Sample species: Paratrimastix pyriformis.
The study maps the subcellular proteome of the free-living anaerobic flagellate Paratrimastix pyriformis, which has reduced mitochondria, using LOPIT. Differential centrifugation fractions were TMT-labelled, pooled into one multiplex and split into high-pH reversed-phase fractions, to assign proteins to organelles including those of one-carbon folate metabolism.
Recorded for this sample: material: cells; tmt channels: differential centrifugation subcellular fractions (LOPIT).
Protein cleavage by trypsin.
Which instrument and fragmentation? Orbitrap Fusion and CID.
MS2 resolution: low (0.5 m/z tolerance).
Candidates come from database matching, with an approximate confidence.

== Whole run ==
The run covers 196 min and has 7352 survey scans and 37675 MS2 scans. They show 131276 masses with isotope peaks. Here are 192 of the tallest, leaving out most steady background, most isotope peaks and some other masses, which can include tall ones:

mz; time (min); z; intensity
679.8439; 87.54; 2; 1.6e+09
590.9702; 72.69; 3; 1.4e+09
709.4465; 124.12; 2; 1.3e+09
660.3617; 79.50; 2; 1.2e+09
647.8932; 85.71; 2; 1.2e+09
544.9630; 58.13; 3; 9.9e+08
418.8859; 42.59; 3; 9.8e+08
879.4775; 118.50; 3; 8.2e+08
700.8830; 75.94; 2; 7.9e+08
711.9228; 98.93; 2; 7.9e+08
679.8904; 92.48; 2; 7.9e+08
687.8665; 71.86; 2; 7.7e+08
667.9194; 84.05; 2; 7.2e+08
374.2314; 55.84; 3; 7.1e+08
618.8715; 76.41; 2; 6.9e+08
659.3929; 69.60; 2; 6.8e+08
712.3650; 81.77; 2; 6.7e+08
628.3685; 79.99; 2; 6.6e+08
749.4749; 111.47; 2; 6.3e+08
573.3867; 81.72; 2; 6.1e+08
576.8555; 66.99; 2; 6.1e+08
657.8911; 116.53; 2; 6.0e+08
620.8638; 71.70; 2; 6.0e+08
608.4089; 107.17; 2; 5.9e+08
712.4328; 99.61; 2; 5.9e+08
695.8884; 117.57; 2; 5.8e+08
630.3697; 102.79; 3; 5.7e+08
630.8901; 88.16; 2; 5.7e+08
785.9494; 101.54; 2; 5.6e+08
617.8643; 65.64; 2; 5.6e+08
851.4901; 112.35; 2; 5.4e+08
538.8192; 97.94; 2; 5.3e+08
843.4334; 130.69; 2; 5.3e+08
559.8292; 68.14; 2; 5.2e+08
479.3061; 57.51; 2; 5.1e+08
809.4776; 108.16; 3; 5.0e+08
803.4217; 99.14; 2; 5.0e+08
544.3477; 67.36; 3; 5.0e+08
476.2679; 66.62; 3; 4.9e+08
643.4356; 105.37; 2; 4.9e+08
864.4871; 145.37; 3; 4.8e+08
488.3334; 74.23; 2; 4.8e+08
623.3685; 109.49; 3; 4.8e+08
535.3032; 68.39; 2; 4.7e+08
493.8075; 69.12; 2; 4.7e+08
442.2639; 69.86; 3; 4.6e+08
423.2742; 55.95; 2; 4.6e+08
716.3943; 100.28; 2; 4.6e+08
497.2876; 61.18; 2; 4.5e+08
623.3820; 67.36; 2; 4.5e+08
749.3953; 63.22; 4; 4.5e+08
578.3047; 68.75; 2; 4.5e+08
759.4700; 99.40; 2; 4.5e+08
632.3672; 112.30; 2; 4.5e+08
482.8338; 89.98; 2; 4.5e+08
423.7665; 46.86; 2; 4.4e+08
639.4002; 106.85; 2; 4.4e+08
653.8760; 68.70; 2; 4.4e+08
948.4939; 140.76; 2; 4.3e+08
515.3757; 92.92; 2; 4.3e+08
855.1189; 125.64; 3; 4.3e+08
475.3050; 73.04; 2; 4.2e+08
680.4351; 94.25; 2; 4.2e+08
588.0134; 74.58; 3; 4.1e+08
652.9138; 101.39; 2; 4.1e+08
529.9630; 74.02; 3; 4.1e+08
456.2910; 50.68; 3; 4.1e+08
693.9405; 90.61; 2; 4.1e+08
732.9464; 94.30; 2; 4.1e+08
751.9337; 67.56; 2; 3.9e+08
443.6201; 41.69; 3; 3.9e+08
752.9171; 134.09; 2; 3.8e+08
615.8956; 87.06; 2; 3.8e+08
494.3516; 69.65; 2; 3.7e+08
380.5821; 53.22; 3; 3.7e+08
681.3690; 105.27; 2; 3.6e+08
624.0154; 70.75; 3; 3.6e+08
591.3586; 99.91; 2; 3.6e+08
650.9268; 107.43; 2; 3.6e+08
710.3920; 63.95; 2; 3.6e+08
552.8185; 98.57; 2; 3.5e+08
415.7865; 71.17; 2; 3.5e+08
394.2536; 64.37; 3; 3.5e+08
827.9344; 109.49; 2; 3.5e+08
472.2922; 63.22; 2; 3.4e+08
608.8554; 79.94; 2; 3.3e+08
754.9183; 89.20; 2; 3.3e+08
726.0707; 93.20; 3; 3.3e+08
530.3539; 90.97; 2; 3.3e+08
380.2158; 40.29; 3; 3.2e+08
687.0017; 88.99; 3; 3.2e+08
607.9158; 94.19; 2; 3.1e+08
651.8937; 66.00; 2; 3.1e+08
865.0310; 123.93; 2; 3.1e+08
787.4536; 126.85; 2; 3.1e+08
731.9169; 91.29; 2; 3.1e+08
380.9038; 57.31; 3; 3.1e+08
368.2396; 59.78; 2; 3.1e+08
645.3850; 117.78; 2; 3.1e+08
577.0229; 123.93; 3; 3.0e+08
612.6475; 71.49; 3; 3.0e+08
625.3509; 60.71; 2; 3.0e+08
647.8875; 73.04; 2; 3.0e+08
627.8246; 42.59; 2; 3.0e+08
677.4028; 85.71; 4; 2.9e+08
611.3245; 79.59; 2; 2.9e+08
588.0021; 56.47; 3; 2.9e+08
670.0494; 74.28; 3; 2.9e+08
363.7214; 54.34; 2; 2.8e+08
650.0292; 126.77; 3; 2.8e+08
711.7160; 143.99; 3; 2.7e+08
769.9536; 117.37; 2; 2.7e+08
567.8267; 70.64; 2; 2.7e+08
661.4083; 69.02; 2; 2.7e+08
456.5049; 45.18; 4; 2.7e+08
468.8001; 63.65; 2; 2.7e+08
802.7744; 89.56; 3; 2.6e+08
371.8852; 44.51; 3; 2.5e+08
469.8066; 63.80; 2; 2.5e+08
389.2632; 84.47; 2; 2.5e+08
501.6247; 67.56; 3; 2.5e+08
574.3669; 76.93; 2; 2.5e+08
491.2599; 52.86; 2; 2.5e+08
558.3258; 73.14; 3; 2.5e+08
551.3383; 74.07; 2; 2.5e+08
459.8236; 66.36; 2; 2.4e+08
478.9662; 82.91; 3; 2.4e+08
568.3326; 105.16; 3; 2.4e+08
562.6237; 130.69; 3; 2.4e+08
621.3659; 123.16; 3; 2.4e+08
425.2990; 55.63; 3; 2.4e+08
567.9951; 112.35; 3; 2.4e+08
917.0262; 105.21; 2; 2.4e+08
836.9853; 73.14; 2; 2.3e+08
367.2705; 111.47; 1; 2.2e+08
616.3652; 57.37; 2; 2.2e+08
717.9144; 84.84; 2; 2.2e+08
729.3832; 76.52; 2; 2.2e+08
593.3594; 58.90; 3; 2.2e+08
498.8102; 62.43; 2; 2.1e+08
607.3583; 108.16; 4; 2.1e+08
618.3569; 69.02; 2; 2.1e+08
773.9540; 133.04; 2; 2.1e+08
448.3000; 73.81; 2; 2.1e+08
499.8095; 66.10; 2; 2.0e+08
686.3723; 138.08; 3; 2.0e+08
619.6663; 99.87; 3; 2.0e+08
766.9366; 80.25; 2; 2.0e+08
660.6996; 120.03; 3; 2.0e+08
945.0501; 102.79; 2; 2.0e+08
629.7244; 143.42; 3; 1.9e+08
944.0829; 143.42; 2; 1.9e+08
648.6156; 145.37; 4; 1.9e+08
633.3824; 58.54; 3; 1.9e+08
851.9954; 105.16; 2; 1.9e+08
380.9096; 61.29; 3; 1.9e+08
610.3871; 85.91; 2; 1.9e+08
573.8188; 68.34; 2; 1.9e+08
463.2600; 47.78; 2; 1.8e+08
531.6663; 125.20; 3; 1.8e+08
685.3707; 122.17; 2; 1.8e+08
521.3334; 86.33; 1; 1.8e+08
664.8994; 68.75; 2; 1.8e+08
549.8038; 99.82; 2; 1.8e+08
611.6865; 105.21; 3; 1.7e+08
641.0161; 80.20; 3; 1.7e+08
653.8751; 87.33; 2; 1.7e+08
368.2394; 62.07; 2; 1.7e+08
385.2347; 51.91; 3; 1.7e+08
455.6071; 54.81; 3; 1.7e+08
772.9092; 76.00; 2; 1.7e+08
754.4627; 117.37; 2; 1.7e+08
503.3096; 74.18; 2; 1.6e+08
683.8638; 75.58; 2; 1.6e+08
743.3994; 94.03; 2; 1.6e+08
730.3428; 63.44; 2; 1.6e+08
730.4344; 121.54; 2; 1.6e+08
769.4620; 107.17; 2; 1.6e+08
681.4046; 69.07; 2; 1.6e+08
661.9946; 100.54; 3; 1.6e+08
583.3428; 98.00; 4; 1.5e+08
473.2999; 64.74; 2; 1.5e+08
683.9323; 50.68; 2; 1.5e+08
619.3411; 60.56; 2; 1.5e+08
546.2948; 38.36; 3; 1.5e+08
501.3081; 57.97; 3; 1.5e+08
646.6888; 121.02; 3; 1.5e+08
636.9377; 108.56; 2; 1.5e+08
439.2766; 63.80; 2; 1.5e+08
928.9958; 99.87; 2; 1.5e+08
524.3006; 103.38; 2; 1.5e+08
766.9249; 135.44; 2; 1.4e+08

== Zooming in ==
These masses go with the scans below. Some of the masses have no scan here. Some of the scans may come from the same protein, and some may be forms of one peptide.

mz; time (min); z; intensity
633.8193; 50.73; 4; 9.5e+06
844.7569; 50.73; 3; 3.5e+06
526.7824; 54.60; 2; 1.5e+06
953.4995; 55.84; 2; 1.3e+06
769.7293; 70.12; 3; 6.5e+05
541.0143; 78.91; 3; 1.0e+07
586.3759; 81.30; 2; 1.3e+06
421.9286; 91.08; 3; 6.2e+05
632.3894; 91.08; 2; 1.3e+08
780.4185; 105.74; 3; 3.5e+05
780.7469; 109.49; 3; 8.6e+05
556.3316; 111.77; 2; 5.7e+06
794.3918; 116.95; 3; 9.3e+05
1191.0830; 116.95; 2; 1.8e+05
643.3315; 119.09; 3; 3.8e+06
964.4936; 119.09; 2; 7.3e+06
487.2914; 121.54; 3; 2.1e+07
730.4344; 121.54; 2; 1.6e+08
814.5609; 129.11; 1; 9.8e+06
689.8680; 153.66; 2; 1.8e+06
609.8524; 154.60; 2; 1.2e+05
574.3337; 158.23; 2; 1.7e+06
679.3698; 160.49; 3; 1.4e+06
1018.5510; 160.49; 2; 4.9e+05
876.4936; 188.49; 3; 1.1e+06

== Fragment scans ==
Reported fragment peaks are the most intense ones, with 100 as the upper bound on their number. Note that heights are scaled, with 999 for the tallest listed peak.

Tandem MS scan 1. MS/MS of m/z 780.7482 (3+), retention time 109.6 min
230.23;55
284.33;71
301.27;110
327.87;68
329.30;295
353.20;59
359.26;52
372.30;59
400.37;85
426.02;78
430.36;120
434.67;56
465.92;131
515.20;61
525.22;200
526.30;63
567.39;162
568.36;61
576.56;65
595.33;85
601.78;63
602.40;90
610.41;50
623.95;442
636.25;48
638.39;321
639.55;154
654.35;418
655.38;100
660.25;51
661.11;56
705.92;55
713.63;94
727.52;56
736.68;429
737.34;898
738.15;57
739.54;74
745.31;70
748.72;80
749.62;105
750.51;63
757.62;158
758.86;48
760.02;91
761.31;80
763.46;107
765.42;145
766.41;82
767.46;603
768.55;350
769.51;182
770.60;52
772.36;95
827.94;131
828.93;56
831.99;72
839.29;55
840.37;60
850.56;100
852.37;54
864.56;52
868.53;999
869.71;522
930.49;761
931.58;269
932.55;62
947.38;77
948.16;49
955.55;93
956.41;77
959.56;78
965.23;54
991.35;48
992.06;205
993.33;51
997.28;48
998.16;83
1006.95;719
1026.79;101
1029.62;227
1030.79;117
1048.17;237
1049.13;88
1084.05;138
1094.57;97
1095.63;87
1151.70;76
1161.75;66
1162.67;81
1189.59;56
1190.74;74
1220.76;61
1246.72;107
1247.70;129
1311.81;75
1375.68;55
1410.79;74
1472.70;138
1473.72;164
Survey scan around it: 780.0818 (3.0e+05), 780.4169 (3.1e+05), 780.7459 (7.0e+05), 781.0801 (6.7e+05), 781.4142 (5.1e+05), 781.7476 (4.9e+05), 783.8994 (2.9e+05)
Ions assigned:
  359.26 y3 +IAR
  430.36 y4 +A
  567.39 y5 +H
  284.33 y5 2+
  654.35 y6 +S
  327.87 y6 2+
  930.49 y8 +FE
  465.92 y8 2+
  1029.62 y9 +V
  515.20 y9 2+
  1189.59 y10 +C[Carbamidomethyl]
  595.33 y10 2+
  1246.72 y11 +G
  623.95 y11 2+
  1375.68 y12 +Q[Deamidated]
  1472.70 y13 +P
  737.34 y13 2+
  1006.95 y18 2+
  329.30 b1 +[TMT6plex]-V
  638.39 b4 +PVL
  767.46 b5 +E
  868.53 b6 +T
  1094.57 b8 +PQ[Deamidated]
  1151.70 b9 +G
  1311.81 b10 +C[Carbamidomethyl]
  1410.79 b11 +V
  705.92 b11 2+
  1048.17 b17 2+
  1084.05 b18 2+ +A
  765.42 y7-H2O
  850.56 b6-H2O
  301.27 a1
  610.41 a4
  739.54 a5
  525.22 b3 or y14 3+
  568.36 y5 iso1
  639.55 b4 iso1
  655.38 y6 iso1
  768.55 b5 iso1
  869.71 b6 iso1
  931.58 y8 iso1
  1030.79 y9 iso1
Candidate: [TMT6plex]-VPVLETPQ[Deamidated]GC[Carbamidomethyl]VFESHAIAR - 98%

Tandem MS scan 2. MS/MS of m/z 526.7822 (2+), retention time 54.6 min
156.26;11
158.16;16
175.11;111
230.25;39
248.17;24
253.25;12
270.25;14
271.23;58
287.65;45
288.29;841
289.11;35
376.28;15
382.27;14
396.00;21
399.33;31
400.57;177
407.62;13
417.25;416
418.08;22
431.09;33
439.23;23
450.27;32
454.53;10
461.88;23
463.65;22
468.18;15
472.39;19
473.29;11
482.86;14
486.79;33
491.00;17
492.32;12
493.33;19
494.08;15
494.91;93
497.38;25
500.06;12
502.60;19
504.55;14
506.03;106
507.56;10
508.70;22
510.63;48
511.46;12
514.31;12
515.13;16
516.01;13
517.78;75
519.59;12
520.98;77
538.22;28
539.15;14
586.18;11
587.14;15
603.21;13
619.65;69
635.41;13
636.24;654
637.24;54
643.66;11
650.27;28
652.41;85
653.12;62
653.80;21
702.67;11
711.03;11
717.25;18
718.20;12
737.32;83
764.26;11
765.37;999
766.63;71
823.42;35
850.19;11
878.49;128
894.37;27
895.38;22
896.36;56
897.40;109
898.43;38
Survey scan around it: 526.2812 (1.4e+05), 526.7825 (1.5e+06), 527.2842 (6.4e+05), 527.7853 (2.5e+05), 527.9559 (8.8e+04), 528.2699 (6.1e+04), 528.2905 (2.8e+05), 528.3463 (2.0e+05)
Ions assigned:
  175.11 y1 +R
  288.29 y2 +I
  417.25 y3 +E
  450.27 b2 +[TMT6plex]-GY
  636.24 b4 +AD
  765.37 b5 +E
  878.49 b6 +I
  271.23 y2-NH3
  399.33 y3-H2O
  737.32 a5
  517.78 parent-H2O 2+
  418.08 y3 iso1
  637.24 b4 iso1
Candidate: [TMT6plex]-GYADEIR - 99%

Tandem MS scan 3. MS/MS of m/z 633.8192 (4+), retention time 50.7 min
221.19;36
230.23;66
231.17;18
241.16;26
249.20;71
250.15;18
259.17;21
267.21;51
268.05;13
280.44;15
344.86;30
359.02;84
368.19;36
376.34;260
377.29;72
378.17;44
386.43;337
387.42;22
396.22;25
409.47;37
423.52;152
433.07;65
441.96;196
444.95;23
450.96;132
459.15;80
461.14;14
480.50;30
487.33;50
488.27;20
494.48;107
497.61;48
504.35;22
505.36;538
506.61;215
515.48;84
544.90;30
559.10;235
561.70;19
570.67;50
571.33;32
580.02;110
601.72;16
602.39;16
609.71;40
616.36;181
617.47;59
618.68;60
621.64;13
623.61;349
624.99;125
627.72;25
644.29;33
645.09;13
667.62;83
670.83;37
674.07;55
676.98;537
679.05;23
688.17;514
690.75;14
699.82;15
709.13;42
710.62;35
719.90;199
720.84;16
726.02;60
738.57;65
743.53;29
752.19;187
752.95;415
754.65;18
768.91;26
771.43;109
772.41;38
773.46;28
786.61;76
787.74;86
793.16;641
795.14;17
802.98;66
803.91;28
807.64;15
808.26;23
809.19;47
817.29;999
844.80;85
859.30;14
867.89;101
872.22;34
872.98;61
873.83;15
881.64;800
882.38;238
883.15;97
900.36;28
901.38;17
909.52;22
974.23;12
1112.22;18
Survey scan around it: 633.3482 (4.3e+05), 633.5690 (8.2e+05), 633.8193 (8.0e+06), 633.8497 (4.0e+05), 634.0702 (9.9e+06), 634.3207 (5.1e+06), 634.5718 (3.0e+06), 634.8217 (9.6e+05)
Ions assigned:
  376.34 y1 +K[TMT6plex]
  505.36 y2 +E
  771.43 y4 +HE
  386.43 y4 2+
  450.96 y5 2+ +E
  515.48 y6 2+ +E
  580.02 y7 2+ +E
  644.29 y8 2+ +E
  844.80 y12 2+
  359.02 b2 2+ +[TMT6plex]-K[TMT6plex]E
  423.52 b3 2+ +E
  459.15 b4 2+ +A
  494.48 b5 2+ +A
  559.10 b6 2+ +E
  623.61 b7 2+ +E
  688.17 b8 2+ +E
  752.19 b9 2+ +E
  817.29 b10 2+ +E
  881.64 b11 2+ +E
  676.98 b13 3+ +HE
  719.90 b14 3+ +E
  487.33 y2-H2O
  616.36 y3-H2O
  882.38 y5-H2O
  377.29 y1 iso1
  488.27 y2-H2O iso1
  617.47 y3-H2O iso1
  772.41 y4 iso1
Candidate: [TMT6plex]-K[TMT6plex]EEAAEEEEEEHEEK[TMT6plex] - 99%

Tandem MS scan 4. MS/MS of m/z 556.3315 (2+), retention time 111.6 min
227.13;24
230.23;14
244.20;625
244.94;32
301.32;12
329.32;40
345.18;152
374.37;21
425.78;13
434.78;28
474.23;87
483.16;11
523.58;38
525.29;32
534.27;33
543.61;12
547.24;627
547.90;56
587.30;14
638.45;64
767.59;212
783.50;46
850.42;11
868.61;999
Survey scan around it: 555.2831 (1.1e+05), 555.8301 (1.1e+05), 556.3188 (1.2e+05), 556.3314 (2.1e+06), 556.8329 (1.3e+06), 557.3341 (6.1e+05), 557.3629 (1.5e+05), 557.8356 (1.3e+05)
Against scan 1, the neutral mass is about 1228.57 Da lighter. Shared peaks include that scan's b1, b4, b5 and b6. Shifted by that mass: scan 1's y13 to 244.20 (y2 here).
Ions assigned:
  244.20 y2 +PQ
  345.18 y3 +T
  474.23 y4 +E
  783.50 y7 +PVL
  329.32 b1 +[TMT6plex]-V
  525.29 b3 +PV
  638.45 b4 +L
  767.59 b5 +E
  868.61 b6 +T
  227.13 y2-NH3
  301.32 a1
  547.24 parent-H2O 2+
Candidate: [TMT6plex]-VPVLETPQ - 99%

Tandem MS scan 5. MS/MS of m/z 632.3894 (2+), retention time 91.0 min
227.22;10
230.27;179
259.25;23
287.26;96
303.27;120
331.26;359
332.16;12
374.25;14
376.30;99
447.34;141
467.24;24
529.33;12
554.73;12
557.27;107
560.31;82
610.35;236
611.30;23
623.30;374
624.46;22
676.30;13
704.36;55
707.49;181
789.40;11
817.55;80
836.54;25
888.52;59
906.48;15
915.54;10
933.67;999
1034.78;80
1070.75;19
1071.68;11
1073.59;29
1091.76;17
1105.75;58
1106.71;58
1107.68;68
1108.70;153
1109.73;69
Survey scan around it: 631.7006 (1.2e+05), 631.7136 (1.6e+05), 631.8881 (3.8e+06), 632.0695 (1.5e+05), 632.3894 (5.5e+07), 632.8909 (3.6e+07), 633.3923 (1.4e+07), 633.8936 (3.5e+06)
Ions assigned:
  376.30 y1 +K[TMT6plex]
  447.34 y2 +A
  560.31 y3 +L
  707.49 y4 +F
  836.54 y5 +E
  933.67 y6 +P
  467.24 y6 2+
  331.26 b1 +[TMT6plex]-T
  557.27 b3 +PE
  704.36 b4 +F
  817.55 b5 +L
  888.52 b6 +A
  915.54 y6-H2O
  303.27 a1
  529.33 a3
  623.30 parent-H2O 2+
Candidate: [TMT6plex]-TPEFLAK[TMT6plex] - 99%

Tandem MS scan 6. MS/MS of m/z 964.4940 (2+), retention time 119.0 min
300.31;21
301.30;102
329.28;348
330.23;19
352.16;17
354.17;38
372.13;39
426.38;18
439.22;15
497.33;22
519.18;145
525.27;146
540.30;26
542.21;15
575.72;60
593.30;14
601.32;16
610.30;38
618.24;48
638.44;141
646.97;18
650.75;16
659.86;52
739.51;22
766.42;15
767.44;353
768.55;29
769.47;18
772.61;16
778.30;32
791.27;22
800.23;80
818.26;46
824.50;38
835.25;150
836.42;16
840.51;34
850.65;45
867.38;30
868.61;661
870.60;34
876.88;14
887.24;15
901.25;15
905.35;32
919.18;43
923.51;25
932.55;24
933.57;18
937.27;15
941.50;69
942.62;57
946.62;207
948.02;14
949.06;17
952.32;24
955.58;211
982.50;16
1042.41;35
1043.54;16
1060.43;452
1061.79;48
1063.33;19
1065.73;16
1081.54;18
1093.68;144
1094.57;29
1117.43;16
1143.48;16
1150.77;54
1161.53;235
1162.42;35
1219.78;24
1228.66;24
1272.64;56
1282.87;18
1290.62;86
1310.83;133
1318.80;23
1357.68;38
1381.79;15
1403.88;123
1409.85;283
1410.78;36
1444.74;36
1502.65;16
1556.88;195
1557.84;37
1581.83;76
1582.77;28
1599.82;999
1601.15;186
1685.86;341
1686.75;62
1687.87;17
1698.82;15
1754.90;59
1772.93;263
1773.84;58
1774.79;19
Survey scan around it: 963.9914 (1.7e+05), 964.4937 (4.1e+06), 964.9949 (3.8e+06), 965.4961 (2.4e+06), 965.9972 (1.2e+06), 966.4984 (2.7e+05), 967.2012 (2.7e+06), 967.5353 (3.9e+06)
Relative to scan 4, this peptide measures about 816.33 Da heavier. Shared peaks include that scan's b1, b3, b4, b5 and b6. Moved by the same mass: that scan's y2 to 1060.43 (y9 here), y3 to 1161.53 (y10 here), y4 to 1290.62 (y11 here), y7 to 1599.82 (y14 here).
Ions assigned:
  372.13 y3 +ESH
  519.18 y4 +F
  618.24 y5 +V
  778.30 y6 +C[Carbamidomethyl]
  835.25 y7 +G
  1060.43 y9 +PQ
  1161.53 y10 +T
  1290.62 y11 +E
  1599.82 y14 +PVL
  329.28 b1 +[TMT6plex]-V
  525.27 b3 +PV
  638.44 b4 +L
  767.44 b5 +E
  868.61 b6 +T
  1093.68 b8 +PQ
  1150.77 b9 +G
  1310.83 b10 +C[Carbamidomethyl]
  1409.85 b11 +V
  1556.88 b12 +F
  1685.86 b13 +E
  1772.93 b14 +S
  354.17 y3-H2O
  1042.41 y9-H2O
  1272.64 y11-H2O
  1581.83 y14-H2O
  850.65 b6-H2O
  1754.90 b14-H2O
  301.30 a1
  497.33 a3
  739.51 a5
  840.51 a6
  955.58 parent-H2O 2+
  768.55 b5 iso1
  836.42 y7 iso1
  1094.57 b8 iso1
  1162.42 y10 iso1
  1410.78 b11 iso1
  1557.84 b12 iso1
  1686.75 b13 iso1
  1773.84 b14 iso1
Candidate: [TMT6plex]-VPVLETPQGC[Carbamidomethyl]VFESH - 99%

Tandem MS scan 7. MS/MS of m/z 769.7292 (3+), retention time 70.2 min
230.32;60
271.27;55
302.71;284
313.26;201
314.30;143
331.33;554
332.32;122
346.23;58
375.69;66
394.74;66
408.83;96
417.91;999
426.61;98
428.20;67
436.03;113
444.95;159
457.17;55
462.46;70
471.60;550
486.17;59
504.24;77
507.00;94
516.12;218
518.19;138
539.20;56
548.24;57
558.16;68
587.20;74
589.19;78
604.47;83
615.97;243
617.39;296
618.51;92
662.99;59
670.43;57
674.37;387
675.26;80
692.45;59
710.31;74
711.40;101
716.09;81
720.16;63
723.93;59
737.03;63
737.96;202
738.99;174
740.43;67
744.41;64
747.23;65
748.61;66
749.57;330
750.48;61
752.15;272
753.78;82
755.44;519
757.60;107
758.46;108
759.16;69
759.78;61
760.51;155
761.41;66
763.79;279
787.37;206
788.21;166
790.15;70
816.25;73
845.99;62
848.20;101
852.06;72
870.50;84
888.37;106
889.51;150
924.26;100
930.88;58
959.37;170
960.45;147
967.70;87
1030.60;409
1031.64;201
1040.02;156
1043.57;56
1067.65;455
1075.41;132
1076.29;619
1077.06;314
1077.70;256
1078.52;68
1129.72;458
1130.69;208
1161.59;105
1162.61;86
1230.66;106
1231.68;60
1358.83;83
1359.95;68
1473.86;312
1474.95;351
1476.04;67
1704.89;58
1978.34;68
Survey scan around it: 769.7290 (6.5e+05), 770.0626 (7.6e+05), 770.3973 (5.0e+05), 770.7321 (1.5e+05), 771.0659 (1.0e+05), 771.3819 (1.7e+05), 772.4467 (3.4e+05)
Ions assigned:
  331.33 y2 +RR
  604.47 y5 +TGD
  302.71 y5 2+
  417.91 y7 2+ +TE
  1077.70 y9 +QD
  426.61 y11 3+ +VT
  710.31 y13 2+ +AA
  845.99 y16 2+ +GLT
  924.26 y18 2+ +GV
  967.70 y19 2+ +S
  518.19 b4
  617.39 b5 +V
  674.37 b6 +G
  787.37 b7 +L
  1030.60 b10 +TAA
  516.12 b10 2+
  1129.72 b11 +V
  1230.66 b12 +T
  615.97 b12 2+
  1358.83 b13 +Q
  1473.86 b14 +D
  313.26 y2-H2O
  428.20 y3-H2O
  1161.59 y10-NH3
  752.15 y14-H2O 2+
  870.50 b8-H2O
  507.00 b10-H2O 2+
  346.23 a2
  763.79 parent-H2O 3+
  618.51 b5 iso1
  675.26 b6 iso1
  1031.64 b10 iso1
  1078.52 y9 iso1
  1130.69 b11 iso1
  1162.61 y10-NH3 iso1
  1231.68 b12 iso1
  1359.95 b13 iso1
  1474.95 b14 iso1
Candidate: [TMT6plex]-GSSGVGLTAAVTQDTETGDRR - 99%

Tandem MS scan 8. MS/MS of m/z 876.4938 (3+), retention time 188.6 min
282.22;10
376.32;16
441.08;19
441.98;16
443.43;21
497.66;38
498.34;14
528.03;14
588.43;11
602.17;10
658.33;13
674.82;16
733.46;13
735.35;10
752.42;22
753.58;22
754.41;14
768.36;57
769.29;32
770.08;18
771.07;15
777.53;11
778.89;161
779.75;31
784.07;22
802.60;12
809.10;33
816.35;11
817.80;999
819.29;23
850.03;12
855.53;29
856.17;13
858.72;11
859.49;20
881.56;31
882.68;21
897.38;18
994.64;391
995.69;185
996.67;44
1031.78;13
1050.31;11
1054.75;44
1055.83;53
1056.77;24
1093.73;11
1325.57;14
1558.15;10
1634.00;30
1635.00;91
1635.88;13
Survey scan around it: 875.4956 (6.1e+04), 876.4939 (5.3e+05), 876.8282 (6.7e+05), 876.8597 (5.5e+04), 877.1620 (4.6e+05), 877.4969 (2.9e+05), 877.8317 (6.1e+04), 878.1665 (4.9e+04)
Ions assigned:
  752.42 y3 +WW[Trp->Kynurenin]K[TMT6plex]
  443.43 b2 +[TMT6plex]-VN
  817.80 y11 2+ or b13 2+
  994.64 y5 or b7
Candidate: [TMT6plex]-VNPLDLLPPSPFNLEWW[Trp->Kynurenin]K[TMT6plex] - 15%; [TMT6plex]-VNPLDLLPPSPFNLEW[Trp->Kynurenin]WK[TMT6plex] - 5%; [TMT6plex]-VNPLDLLPPSPFLNEWW[Trp->Kynurenin]K[TMT6plex] - 5%

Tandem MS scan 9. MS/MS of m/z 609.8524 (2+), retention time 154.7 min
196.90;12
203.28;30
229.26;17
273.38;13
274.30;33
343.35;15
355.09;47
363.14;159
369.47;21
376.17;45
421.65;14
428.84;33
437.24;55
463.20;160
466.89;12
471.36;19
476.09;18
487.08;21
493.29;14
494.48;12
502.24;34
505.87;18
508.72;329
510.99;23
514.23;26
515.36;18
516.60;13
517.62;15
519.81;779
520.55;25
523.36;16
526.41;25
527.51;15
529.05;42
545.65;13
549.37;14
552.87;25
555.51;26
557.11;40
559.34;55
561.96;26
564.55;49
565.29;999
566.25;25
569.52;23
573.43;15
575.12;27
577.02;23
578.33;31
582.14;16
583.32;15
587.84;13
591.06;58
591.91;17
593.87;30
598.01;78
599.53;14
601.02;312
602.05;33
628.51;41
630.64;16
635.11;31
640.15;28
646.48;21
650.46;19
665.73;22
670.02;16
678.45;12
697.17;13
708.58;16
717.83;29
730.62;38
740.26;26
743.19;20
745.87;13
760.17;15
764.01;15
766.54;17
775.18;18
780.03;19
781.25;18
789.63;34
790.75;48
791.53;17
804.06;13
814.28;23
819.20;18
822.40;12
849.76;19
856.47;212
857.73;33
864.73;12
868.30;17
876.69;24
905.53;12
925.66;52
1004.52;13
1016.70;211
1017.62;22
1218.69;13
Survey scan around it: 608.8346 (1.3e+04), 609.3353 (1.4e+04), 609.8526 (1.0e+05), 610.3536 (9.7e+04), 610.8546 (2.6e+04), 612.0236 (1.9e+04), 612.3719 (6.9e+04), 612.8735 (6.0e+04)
Ions assigned:
  203.28 y2 +LA
  363.14 y3 +C[Carbamidomethyl]
  628.51 b4
  856.47 b6 +DI
  1016.70 b7 +C[Carbamidomethyl]
  601.02 parent-H2O 2+
  1017.62 b7 iso1
Candidate: [TMT6plex]-LTLADIC[Carbamidomethyl]LA - 99%

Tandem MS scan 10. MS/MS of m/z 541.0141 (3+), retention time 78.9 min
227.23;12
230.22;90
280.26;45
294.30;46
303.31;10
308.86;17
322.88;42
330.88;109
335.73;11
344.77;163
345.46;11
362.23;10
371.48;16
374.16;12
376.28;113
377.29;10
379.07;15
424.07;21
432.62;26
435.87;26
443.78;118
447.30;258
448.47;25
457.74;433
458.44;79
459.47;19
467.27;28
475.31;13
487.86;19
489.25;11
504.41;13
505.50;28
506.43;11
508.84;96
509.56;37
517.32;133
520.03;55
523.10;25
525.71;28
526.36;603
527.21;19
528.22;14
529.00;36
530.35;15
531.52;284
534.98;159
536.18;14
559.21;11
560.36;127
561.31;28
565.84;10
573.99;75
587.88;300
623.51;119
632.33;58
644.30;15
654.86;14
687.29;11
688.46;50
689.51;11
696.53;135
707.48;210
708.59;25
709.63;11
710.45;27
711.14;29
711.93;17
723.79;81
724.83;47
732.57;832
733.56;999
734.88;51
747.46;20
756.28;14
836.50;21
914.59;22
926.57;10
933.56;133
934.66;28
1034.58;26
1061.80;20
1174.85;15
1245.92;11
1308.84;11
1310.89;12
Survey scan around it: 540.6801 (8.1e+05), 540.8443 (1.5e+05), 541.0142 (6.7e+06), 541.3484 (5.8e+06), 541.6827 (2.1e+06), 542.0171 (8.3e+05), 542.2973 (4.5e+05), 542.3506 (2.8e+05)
Relative to scan 5, the neutral mass is about 357.26 Da heavier. The peaks in common include scan 5's y1, y2, y3, y4, y5, y6 and y6 2+. Shifted by that mass: scan 5's b1 to 688.46 (b2 here), b3 to 914.59 (b4 here).
Ions assigned:
  376.28 y1 +K[TMT6plex]
  447.30 y2 +A
  560.36 y3 +L
  707.48 y4 +F
  836.50 y5 +E
  933.56 y6 +P
  467.27 y6 2+
  1034.58 y7 +T
  294.30 b1 2+ +[TMT6plex]-K[TMT6plex]
  688.46 b2 +T
  344.77 b2 2+
  914.59 b4 +PE
  457.74 b4 2+
  531.52 b5 2+ +F
  587.88 b6 2+ +L
  623.51 b7 2+ +A
  508.84 y7-H2O 2+
  534.98 parent-H2O 3+
  377.29 y1 iso1
  448.47 y2 iso1
  561.31 y3 iso1
  689.51 b2 iso1
  708.59 y4 iso1
  934.66 y6 iso1
Candidate: [TMT6plex]-K[TMT6plex]TPEFLAK[TMT6plex] - 99%

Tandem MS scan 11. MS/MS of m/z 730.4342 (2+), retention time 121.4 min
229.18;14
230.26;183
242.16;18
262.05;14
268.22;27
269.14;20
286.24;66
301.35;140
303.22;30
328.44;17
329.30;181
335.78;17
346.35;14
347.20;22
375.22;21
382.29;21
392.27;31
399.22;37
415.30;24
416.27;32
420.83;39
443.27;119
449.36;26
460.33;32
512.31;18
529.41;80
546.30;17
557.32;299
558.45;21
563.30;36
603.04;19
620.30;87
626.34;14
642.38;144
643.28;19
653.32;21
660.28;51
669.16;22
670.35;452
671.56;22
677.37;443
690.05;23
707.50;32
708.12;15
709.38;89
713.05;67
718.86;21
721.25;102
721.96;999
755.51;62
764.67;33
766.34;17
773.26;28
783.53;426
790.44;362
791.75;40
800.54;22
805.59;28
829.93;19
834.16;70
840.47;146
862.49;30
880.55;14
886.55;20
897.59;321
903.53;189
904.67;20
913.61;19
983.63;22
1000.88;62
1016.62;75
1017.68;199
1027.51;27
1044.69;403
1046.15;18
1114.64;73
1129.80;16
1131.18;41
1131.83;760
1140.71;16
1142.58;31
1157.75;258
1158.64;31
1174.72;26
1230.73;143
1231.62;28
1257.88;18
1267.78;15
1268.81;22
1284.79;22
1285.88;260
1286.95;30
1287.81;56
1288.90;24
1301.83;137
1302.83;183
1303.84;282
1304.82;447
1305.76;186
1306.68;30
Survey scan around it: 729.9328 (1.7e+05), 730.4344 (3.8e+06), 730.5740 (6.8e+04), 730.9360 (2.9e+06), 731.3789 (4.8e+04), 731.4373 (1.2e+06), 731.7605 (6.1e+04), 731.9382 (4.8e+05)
Ions assigned:
  303.22 y2 +QR
  416.27 y3 +I
  563.30 y4 +F
  620.30 y5 +G
  677.37 y6 +G
  790.44 y7 +L
  903.53 y8 +L
  1017.68 y9 +N
  1131.83 y10 +N
  329.30 b1 +[TMT6plex]-V
  443.27 b2 +N
  557.32 b3 +N
  670.35 b4 +L
  783.53 b5 +L
  840.47 b6 +G
  897.59 b7 +G
  1044.69 b8 +F
  1157.75 b9 +I
  1285.88 b10 +Q
  286.24 y2-NH3
  399.22 y3-NH3
  886.55 y8-NH3
  1114.64 y10-NH3
  653.32 b4-NH3
  1268.81 b10-NH3
  301.35 a1
  415.30 a2
  529.41 a3
  642.38 a4
  755.51 a5
  1016.62 a8
  721.25 parent-H2O 2+
  558.45 b3 iso1
  904.67 y8 iso1
  1158.64 b9 iso1
  1286.95 b10 iso1
Candidate: [TMT6plex]-VNNLLGGFIQR - 99%

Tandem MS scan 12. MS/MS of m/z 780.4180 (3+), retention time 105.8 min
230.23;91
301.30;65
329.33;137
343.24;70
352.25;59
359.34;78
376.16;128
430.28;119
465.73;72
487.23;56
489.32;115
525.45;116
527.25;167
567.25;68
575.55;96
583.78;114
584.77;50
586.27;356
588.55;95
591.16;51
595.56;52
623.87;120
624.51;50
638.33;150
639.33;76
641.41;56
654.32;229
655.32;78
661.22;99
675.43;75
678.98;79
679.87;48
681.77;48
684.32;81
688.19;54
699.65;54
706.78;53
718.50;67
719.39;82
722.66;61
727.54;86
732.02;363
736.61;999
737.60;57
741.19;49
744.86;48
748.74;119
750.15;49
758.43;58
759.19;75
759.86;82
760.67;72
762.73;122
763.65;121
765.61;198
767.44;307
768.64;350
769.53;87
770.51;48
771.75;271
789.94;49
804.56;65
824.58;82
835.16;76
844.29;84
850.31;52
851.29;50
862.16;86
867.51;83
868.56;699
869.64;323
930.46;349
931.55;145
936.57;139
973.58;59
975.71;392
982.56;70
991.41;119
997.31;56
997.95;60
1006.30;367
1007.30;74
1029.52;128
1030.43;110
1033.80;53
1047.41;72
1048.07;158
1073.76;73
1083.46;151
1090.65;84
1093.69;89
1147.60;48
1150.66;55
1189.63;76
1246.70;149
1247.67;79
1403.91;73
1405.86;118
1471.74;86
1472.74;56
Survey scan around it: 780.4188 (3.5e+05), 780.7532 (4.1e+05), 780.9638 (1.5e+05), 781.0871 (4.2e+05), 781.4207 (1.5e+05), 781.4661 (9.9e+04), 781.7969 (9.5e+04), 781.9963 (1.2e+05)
Compared with scan 1, this peptide measures about 0.99 Da lighter. The peaks in common include that scan's y4, y6, y8, y8 2+, y9, y10, y11 and y11 2+.
Ions assigned:
  359.34 y3 +IAR
  430.28 y4 +A
  654.32 y6 +SH
  930.46 y8 +FE
  465.73 y8 2+
  1029.52 y9 +V
  1189.63 y10 +C[Carbamidomethyl]
  1246.70 y11 +G
  623.87 y11 2+
  1471.74 y13 +PQ
  736.61 y13 2+
  1006.30 y18 2+
  329.33 b1 +[TMT6plex]-V
  525.45 b3 +PV
  638.33 b4 +L
  767.44 b5 +E
  868.56 b6 +T
  1093.69 b8 +PQ
  1150.66 b9 +G
  991.41 b16 2+
  1083.46 b18 2+ +IA
  586.27 y10-H2O 2+
  727.54 y13-H2O 2+
  301.30 a1
  639.33 b4 iso1
  655.32 y6 iso1
  869.64 b6 iso1
  931.55 y8 iso1
  1247.67 y11 iso1
  1472.74 y13 iso1
Candidate: [TMT6plex]-VPVLETPQGC[Carbamidomethyl]VFESHAIAR - 99%

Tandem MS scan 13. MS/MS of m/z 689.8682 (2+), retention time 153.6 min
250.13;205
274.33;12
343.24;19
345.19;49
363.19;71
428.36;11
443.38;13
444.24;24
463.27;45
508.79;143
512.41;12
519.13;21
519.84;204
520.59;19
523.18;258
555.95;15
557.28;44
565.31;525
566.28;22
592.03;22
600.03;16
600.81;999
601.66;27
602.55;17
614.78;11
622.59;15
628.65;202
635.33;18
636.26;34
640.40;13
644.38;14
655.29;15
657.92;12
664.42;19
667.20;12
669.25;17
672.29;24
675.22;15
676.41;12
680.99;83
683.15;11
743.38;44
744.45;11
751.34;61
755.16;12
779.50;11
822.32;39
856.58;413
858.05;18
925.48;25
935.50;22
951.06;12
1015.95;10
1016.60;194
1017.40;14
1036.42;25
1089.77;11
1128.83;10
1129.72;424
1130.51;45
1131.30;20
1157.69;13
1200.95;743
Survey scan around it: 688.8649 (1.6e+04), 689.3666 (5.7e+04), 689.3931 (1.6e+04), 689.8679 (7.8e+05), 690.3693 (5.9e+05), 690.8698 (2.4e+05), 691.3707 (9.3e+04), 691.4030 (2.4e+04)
Compared with scan 9, this peptide measures about 160.03 Da heavier. The peaks in common include scan 9's b4, b6 and b7. Shifted by that mass: scan 9's y2 to 363.19 (y3 here), y3 to 523.18 (y4 here).
Ions assigned:
  250.13 y2 +AC[Carbamidomethyl]
  363.19 y3 +L
  523.18 y4 +C[Carbamidomethyl]
  636.26 y5 +I
  751.34 y6 +D
  822.32 y7 +A
  935.50 y8 +L
  1036.42 y9 +T
  444.24 b2 +[TMT6plex]-LT
  557.28 b3 +L
  628.65 b4 +A
  743.38 b5 +D
  856.58 b6 +I
  1016.60 b7 +C[Carbamidomethyl]
  1129.72 b8 +L
  1200.95 b9 +A
  345.19 y3-H2O
  680.99 parent-H2O 2+
  744.45 b5 iso1
Candidate: [TMT6plex]-LTLADIC[Carbamidomethyl]LAC[Carbamidomethyl] - 99%

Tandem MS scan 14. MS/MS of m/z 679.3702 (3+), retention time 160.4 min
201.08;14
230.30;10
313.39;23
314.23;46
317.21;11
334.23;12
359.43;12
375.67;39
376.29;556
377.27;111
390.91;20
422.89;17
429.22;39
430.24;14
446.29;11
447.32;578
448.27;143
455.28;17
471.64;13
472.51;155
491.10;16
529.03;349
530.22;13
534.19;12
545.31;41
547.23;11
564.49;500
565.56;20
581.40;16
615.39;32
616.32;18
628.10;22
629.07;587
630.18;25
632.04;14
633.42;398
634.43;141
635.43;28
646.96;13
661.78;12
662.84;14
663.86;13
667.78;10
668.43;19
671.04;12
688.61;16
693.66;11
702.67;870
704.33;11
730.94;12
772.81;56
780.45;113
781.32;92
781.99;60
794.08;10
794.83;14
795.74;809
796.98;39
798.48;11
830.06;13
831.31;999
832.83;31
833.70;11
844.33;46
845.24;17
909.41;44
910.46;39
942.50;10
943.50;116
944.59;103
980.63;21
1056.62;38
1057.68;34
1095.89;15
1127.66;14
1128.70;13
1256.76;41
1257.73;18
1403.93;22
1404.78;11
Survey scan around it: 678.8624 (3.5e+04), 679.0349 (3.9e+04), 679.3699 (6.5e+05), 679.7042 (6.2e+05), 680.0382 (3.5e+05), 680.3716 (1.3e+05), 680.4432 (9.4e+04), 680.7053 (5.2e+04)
Ions assigned:
  376.29 y1 +K[TMT6plex]
  447.32 y2 +A
  633.42 y3 +W
  780.45 y4 +F
  909.41 y5 +E
  980.63 y6 +A
  545.31 b3 +[TMT6plex]-EAD
  844.33 b6 +MPA
  943.50 b7 +V
  472.51 b7 2+
  1056.62 b8 +L
  529.03 b8 2+
  564.49 b9 2+ +A
  1256.76 b10 +E
  629.07 b10 2+
  702.67 b11 2+ +F
  795.74 b12 2+ +W
  831.31 b13 2+ +A
  429.22 y2-H2O
  615.39 y3-H2O
  377.27 y1 iso1
  448.27 y2 iso1
  634.43 y3 iso1
  845.24 b6 iso1
  1257.73 b10 iso1
Candidate: [TMT6plex]-EADMPAVLAEFWAK[TMT6plex] - 99%

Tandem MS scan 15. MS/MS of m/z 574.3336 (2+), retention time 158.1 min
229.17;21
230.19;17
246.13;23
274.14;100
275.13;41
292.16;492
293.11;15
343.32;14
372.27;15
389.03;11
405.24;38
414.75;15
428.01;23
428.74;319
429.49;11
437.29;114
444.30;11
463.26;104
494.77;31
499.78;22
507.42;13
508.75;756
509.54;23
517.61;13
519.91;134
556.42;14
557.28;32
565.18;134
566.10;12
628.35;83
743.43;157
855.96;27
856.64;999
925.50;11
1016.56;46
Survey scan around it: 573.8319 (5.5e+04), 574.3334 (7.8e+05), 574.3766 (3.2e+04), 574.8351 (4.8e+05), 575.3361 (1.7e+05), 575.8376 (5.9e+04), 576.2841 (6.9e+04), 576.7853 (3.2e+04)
Against scan 9, the neutral mass is about 71.04 Da lighter. Shared peaks include scan 9's b4, b6 and b7. Shifted by that mass: that scan's y3 to 292.16 (y2 here).
Ions assigned:
  292.16 y2 +C[Carbamidomethyl]L
  405.24 y3 +I
  444.30 b2 +[TMT6plex]-LT
  557.28 b3 +L
  628.35 b4 +A
  743.43 b5 +D
  856.64 b6 +I
  1016.56 b7 +C[Carbamidomethyl]
  274.14 y2-H2O
  565.18 parent-H2O 2+
Candidate: [TMT6plex]-LTLADIC[Carbamidomethyl]L - 99%

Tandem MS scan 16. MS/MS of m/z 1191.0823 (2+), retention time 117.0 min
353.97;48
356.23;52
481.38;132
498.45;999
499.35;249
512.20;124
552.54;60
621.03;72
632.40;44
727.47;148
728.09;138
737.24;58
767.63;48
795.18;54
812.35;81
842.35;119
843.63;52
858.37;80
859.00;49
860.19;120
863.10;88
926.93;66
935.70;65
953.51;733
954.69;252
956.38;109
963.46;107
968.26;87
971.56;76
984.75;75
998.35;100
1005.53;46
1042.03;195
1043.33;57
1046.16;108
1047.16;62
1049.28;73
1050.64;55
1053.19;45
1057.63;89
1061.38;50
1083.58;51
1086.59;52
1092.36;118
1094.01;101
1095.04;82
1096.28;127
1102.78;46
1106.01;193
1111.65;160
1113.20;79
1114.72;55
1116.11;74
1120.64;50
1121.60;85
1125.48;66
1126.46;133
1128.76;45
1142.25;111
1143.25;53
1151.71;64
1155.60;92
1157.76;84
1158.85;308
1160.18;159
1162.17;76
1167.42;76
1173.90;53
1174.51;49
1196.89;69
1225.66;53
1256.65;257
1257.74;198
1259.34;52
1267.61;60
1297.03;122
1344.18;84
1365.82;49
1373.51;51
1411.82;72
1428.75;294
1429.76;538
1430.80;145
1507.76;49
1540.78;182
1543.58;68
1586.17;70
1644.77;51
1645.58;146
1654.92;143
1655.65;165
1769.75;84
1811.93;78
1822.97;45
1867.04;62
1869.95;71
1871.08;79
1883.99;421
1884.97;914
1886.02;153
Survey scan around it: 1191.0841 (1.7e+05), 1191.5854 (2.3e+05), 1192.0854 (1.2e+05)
Ions assigned:
  498.45 y4
  727.47 y6 +ND
  842.35 y7 +D
  971.56 y8 +E
  1157.76 y9 +W
  1256.65 y10 +V
  1428.75 y12 +GD
  1644.77 y14 +TD
  1869.95 y16 +PQ
  953.51 b7
  1125.48 b9 +GD
  1654.92 b13
  1883.99 b15 +ND
  481.38 y4-NH3
  499.35 y4 iso1
  954.69 b7 iso1
  1257.74 y10 iso1
  1871.08 y16 iso1
Candidate: [TMT6plex]-APNPQTDGDVWEDNDPLLR - 99%

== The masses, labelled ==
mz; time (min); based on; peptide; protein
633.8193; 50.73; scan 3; [TMT6plex]-K[TMT6plex]EEAAEEEEEEHEEK[TMT6plex]; DNA helicase (A0ABQ8ULA4)
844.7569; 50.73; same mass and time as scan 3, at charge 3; [TMT6plex]-K[TMT6plex]EEAAEEEEEEHEEK[TMT6plex]; DNA helicase (A0ABQ8ULA4)
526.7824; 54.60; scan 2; [TMT6plex]-GYADEIR; DNA helicase (A0ABQ8ULA4)
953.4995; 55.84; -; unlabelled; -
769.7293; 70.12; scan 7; [TMT6plex]-GSSGVGLTAAVTQDTETGDRR; DNA helicase (A0ABQ8ULA4)
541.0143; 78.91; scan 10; [TMT6plex]-K[TMT6plex]TPEFLAK[TMT6plex]; DNA helicase (A0ABQ8ULA4)
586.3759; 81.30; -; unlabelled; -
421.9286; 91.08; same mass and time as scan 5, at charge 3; [TMT6plex]-TPEFLAK[TMT6plex]; DNA helicase (A0ABQ8ULA4)
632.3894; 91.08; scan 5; [TMT6plex]-TPEFLAK[TMT6plex]; DNA helicase (A0ABQ8ULA4)
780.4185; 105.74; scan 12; [TMT6plex]-VPVLETPQGC[Carbamidomethyl]VFESHAIAR; DNA helicase (A0ABQ8ULA4)
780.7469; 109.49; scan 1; [TMT6plex]-VPVLETPQ[Deamidated]GC[Carbamidomethyl]VFESHAIAR; DNA helicase (A0ABQ8ULA4)
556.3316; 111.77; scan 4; [TMT6plex]-VPVLETPQ; DNA helicase (A0ABQ8ULA4)
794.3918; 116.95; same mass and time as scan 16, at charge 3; [TMT6plex]-APNPQTDGDVWEDNDPLLR; DNA helicase (A0ABQ8ULA4)
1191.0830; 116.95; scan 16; [TMT6plex]-APNPQTDGDVWEDNDPLLR; DNA helicase (A0ABQ8ULA4)
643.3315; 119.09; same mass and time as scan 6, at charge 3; [TMT6plex]-VPVLETPQGC[Carbamidomethyl]VFESH; DNA helicase (A0ABQ8ULA4)
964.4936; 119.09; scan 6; [TMT6plex]-VPVLETPQGC[Carbamidomethyl]VFESH; DNA helicase (A0ABQ8ULA4)
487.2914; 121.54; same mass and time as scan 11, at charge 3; [TMT6plex]-VNNLLGGFIQR; DNA helicase (A0ABQ8ULA4)
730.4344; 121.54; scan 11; [TMT6plex]-VNNLLGGFIQR; DNA helicase (A0ABQ8ULA4)
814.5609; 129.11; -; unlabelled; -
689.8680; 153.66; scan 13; [TMT6plex]-LTLADIC[Carbamidomethyl]LAC[Carbamidomethyl]; DNA helicase (A0ABQ8ULA4)
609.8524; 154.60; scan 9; [TMT6plex]-LTLADIC[Carbamidomethyl]LA; DNA helicase (A0ABQ8ULA4)
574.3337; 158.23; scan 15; [TMT6plex]-LTLADIC[Carbamidomethyl]L; DNA helicase (A0ABQ8ULA4)
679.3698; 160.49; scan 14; [TMT6plex]-EADMPAVLAEFWAK[TMT6plex]; DNA helicase (A0ABQ8ULA4)
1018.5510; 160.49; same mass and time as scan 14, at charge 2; [TMT6plex]-EADMPAVLAEFWAK[TMT6plex]; DNA helicase (A0ABQ8ULA4)
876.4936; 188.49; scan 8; [TMT6plex]-VNPLDLLPPSPFNLEWW[Trp->Kynurenin]K[TMT6plex] (only a guess); DNA helicase (A0ABQ8ULA4), if the peptide is right

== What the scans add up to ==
- Scans 1, 2, 3, 4, 5, 6, 7, 9, 10, 11, 12, 13, 14, 15 and 16: 14 peptides of DNA helicase (PAPYR_5678, A0ABQ8ULA4). These scans cover residues 300-306, 401-421, 582-600, 940-947, 953-971, 1058-1067, 1147-1161, 1189-1202 and 1230-1240 of its 1495 residues. Scan 8 may belong here too.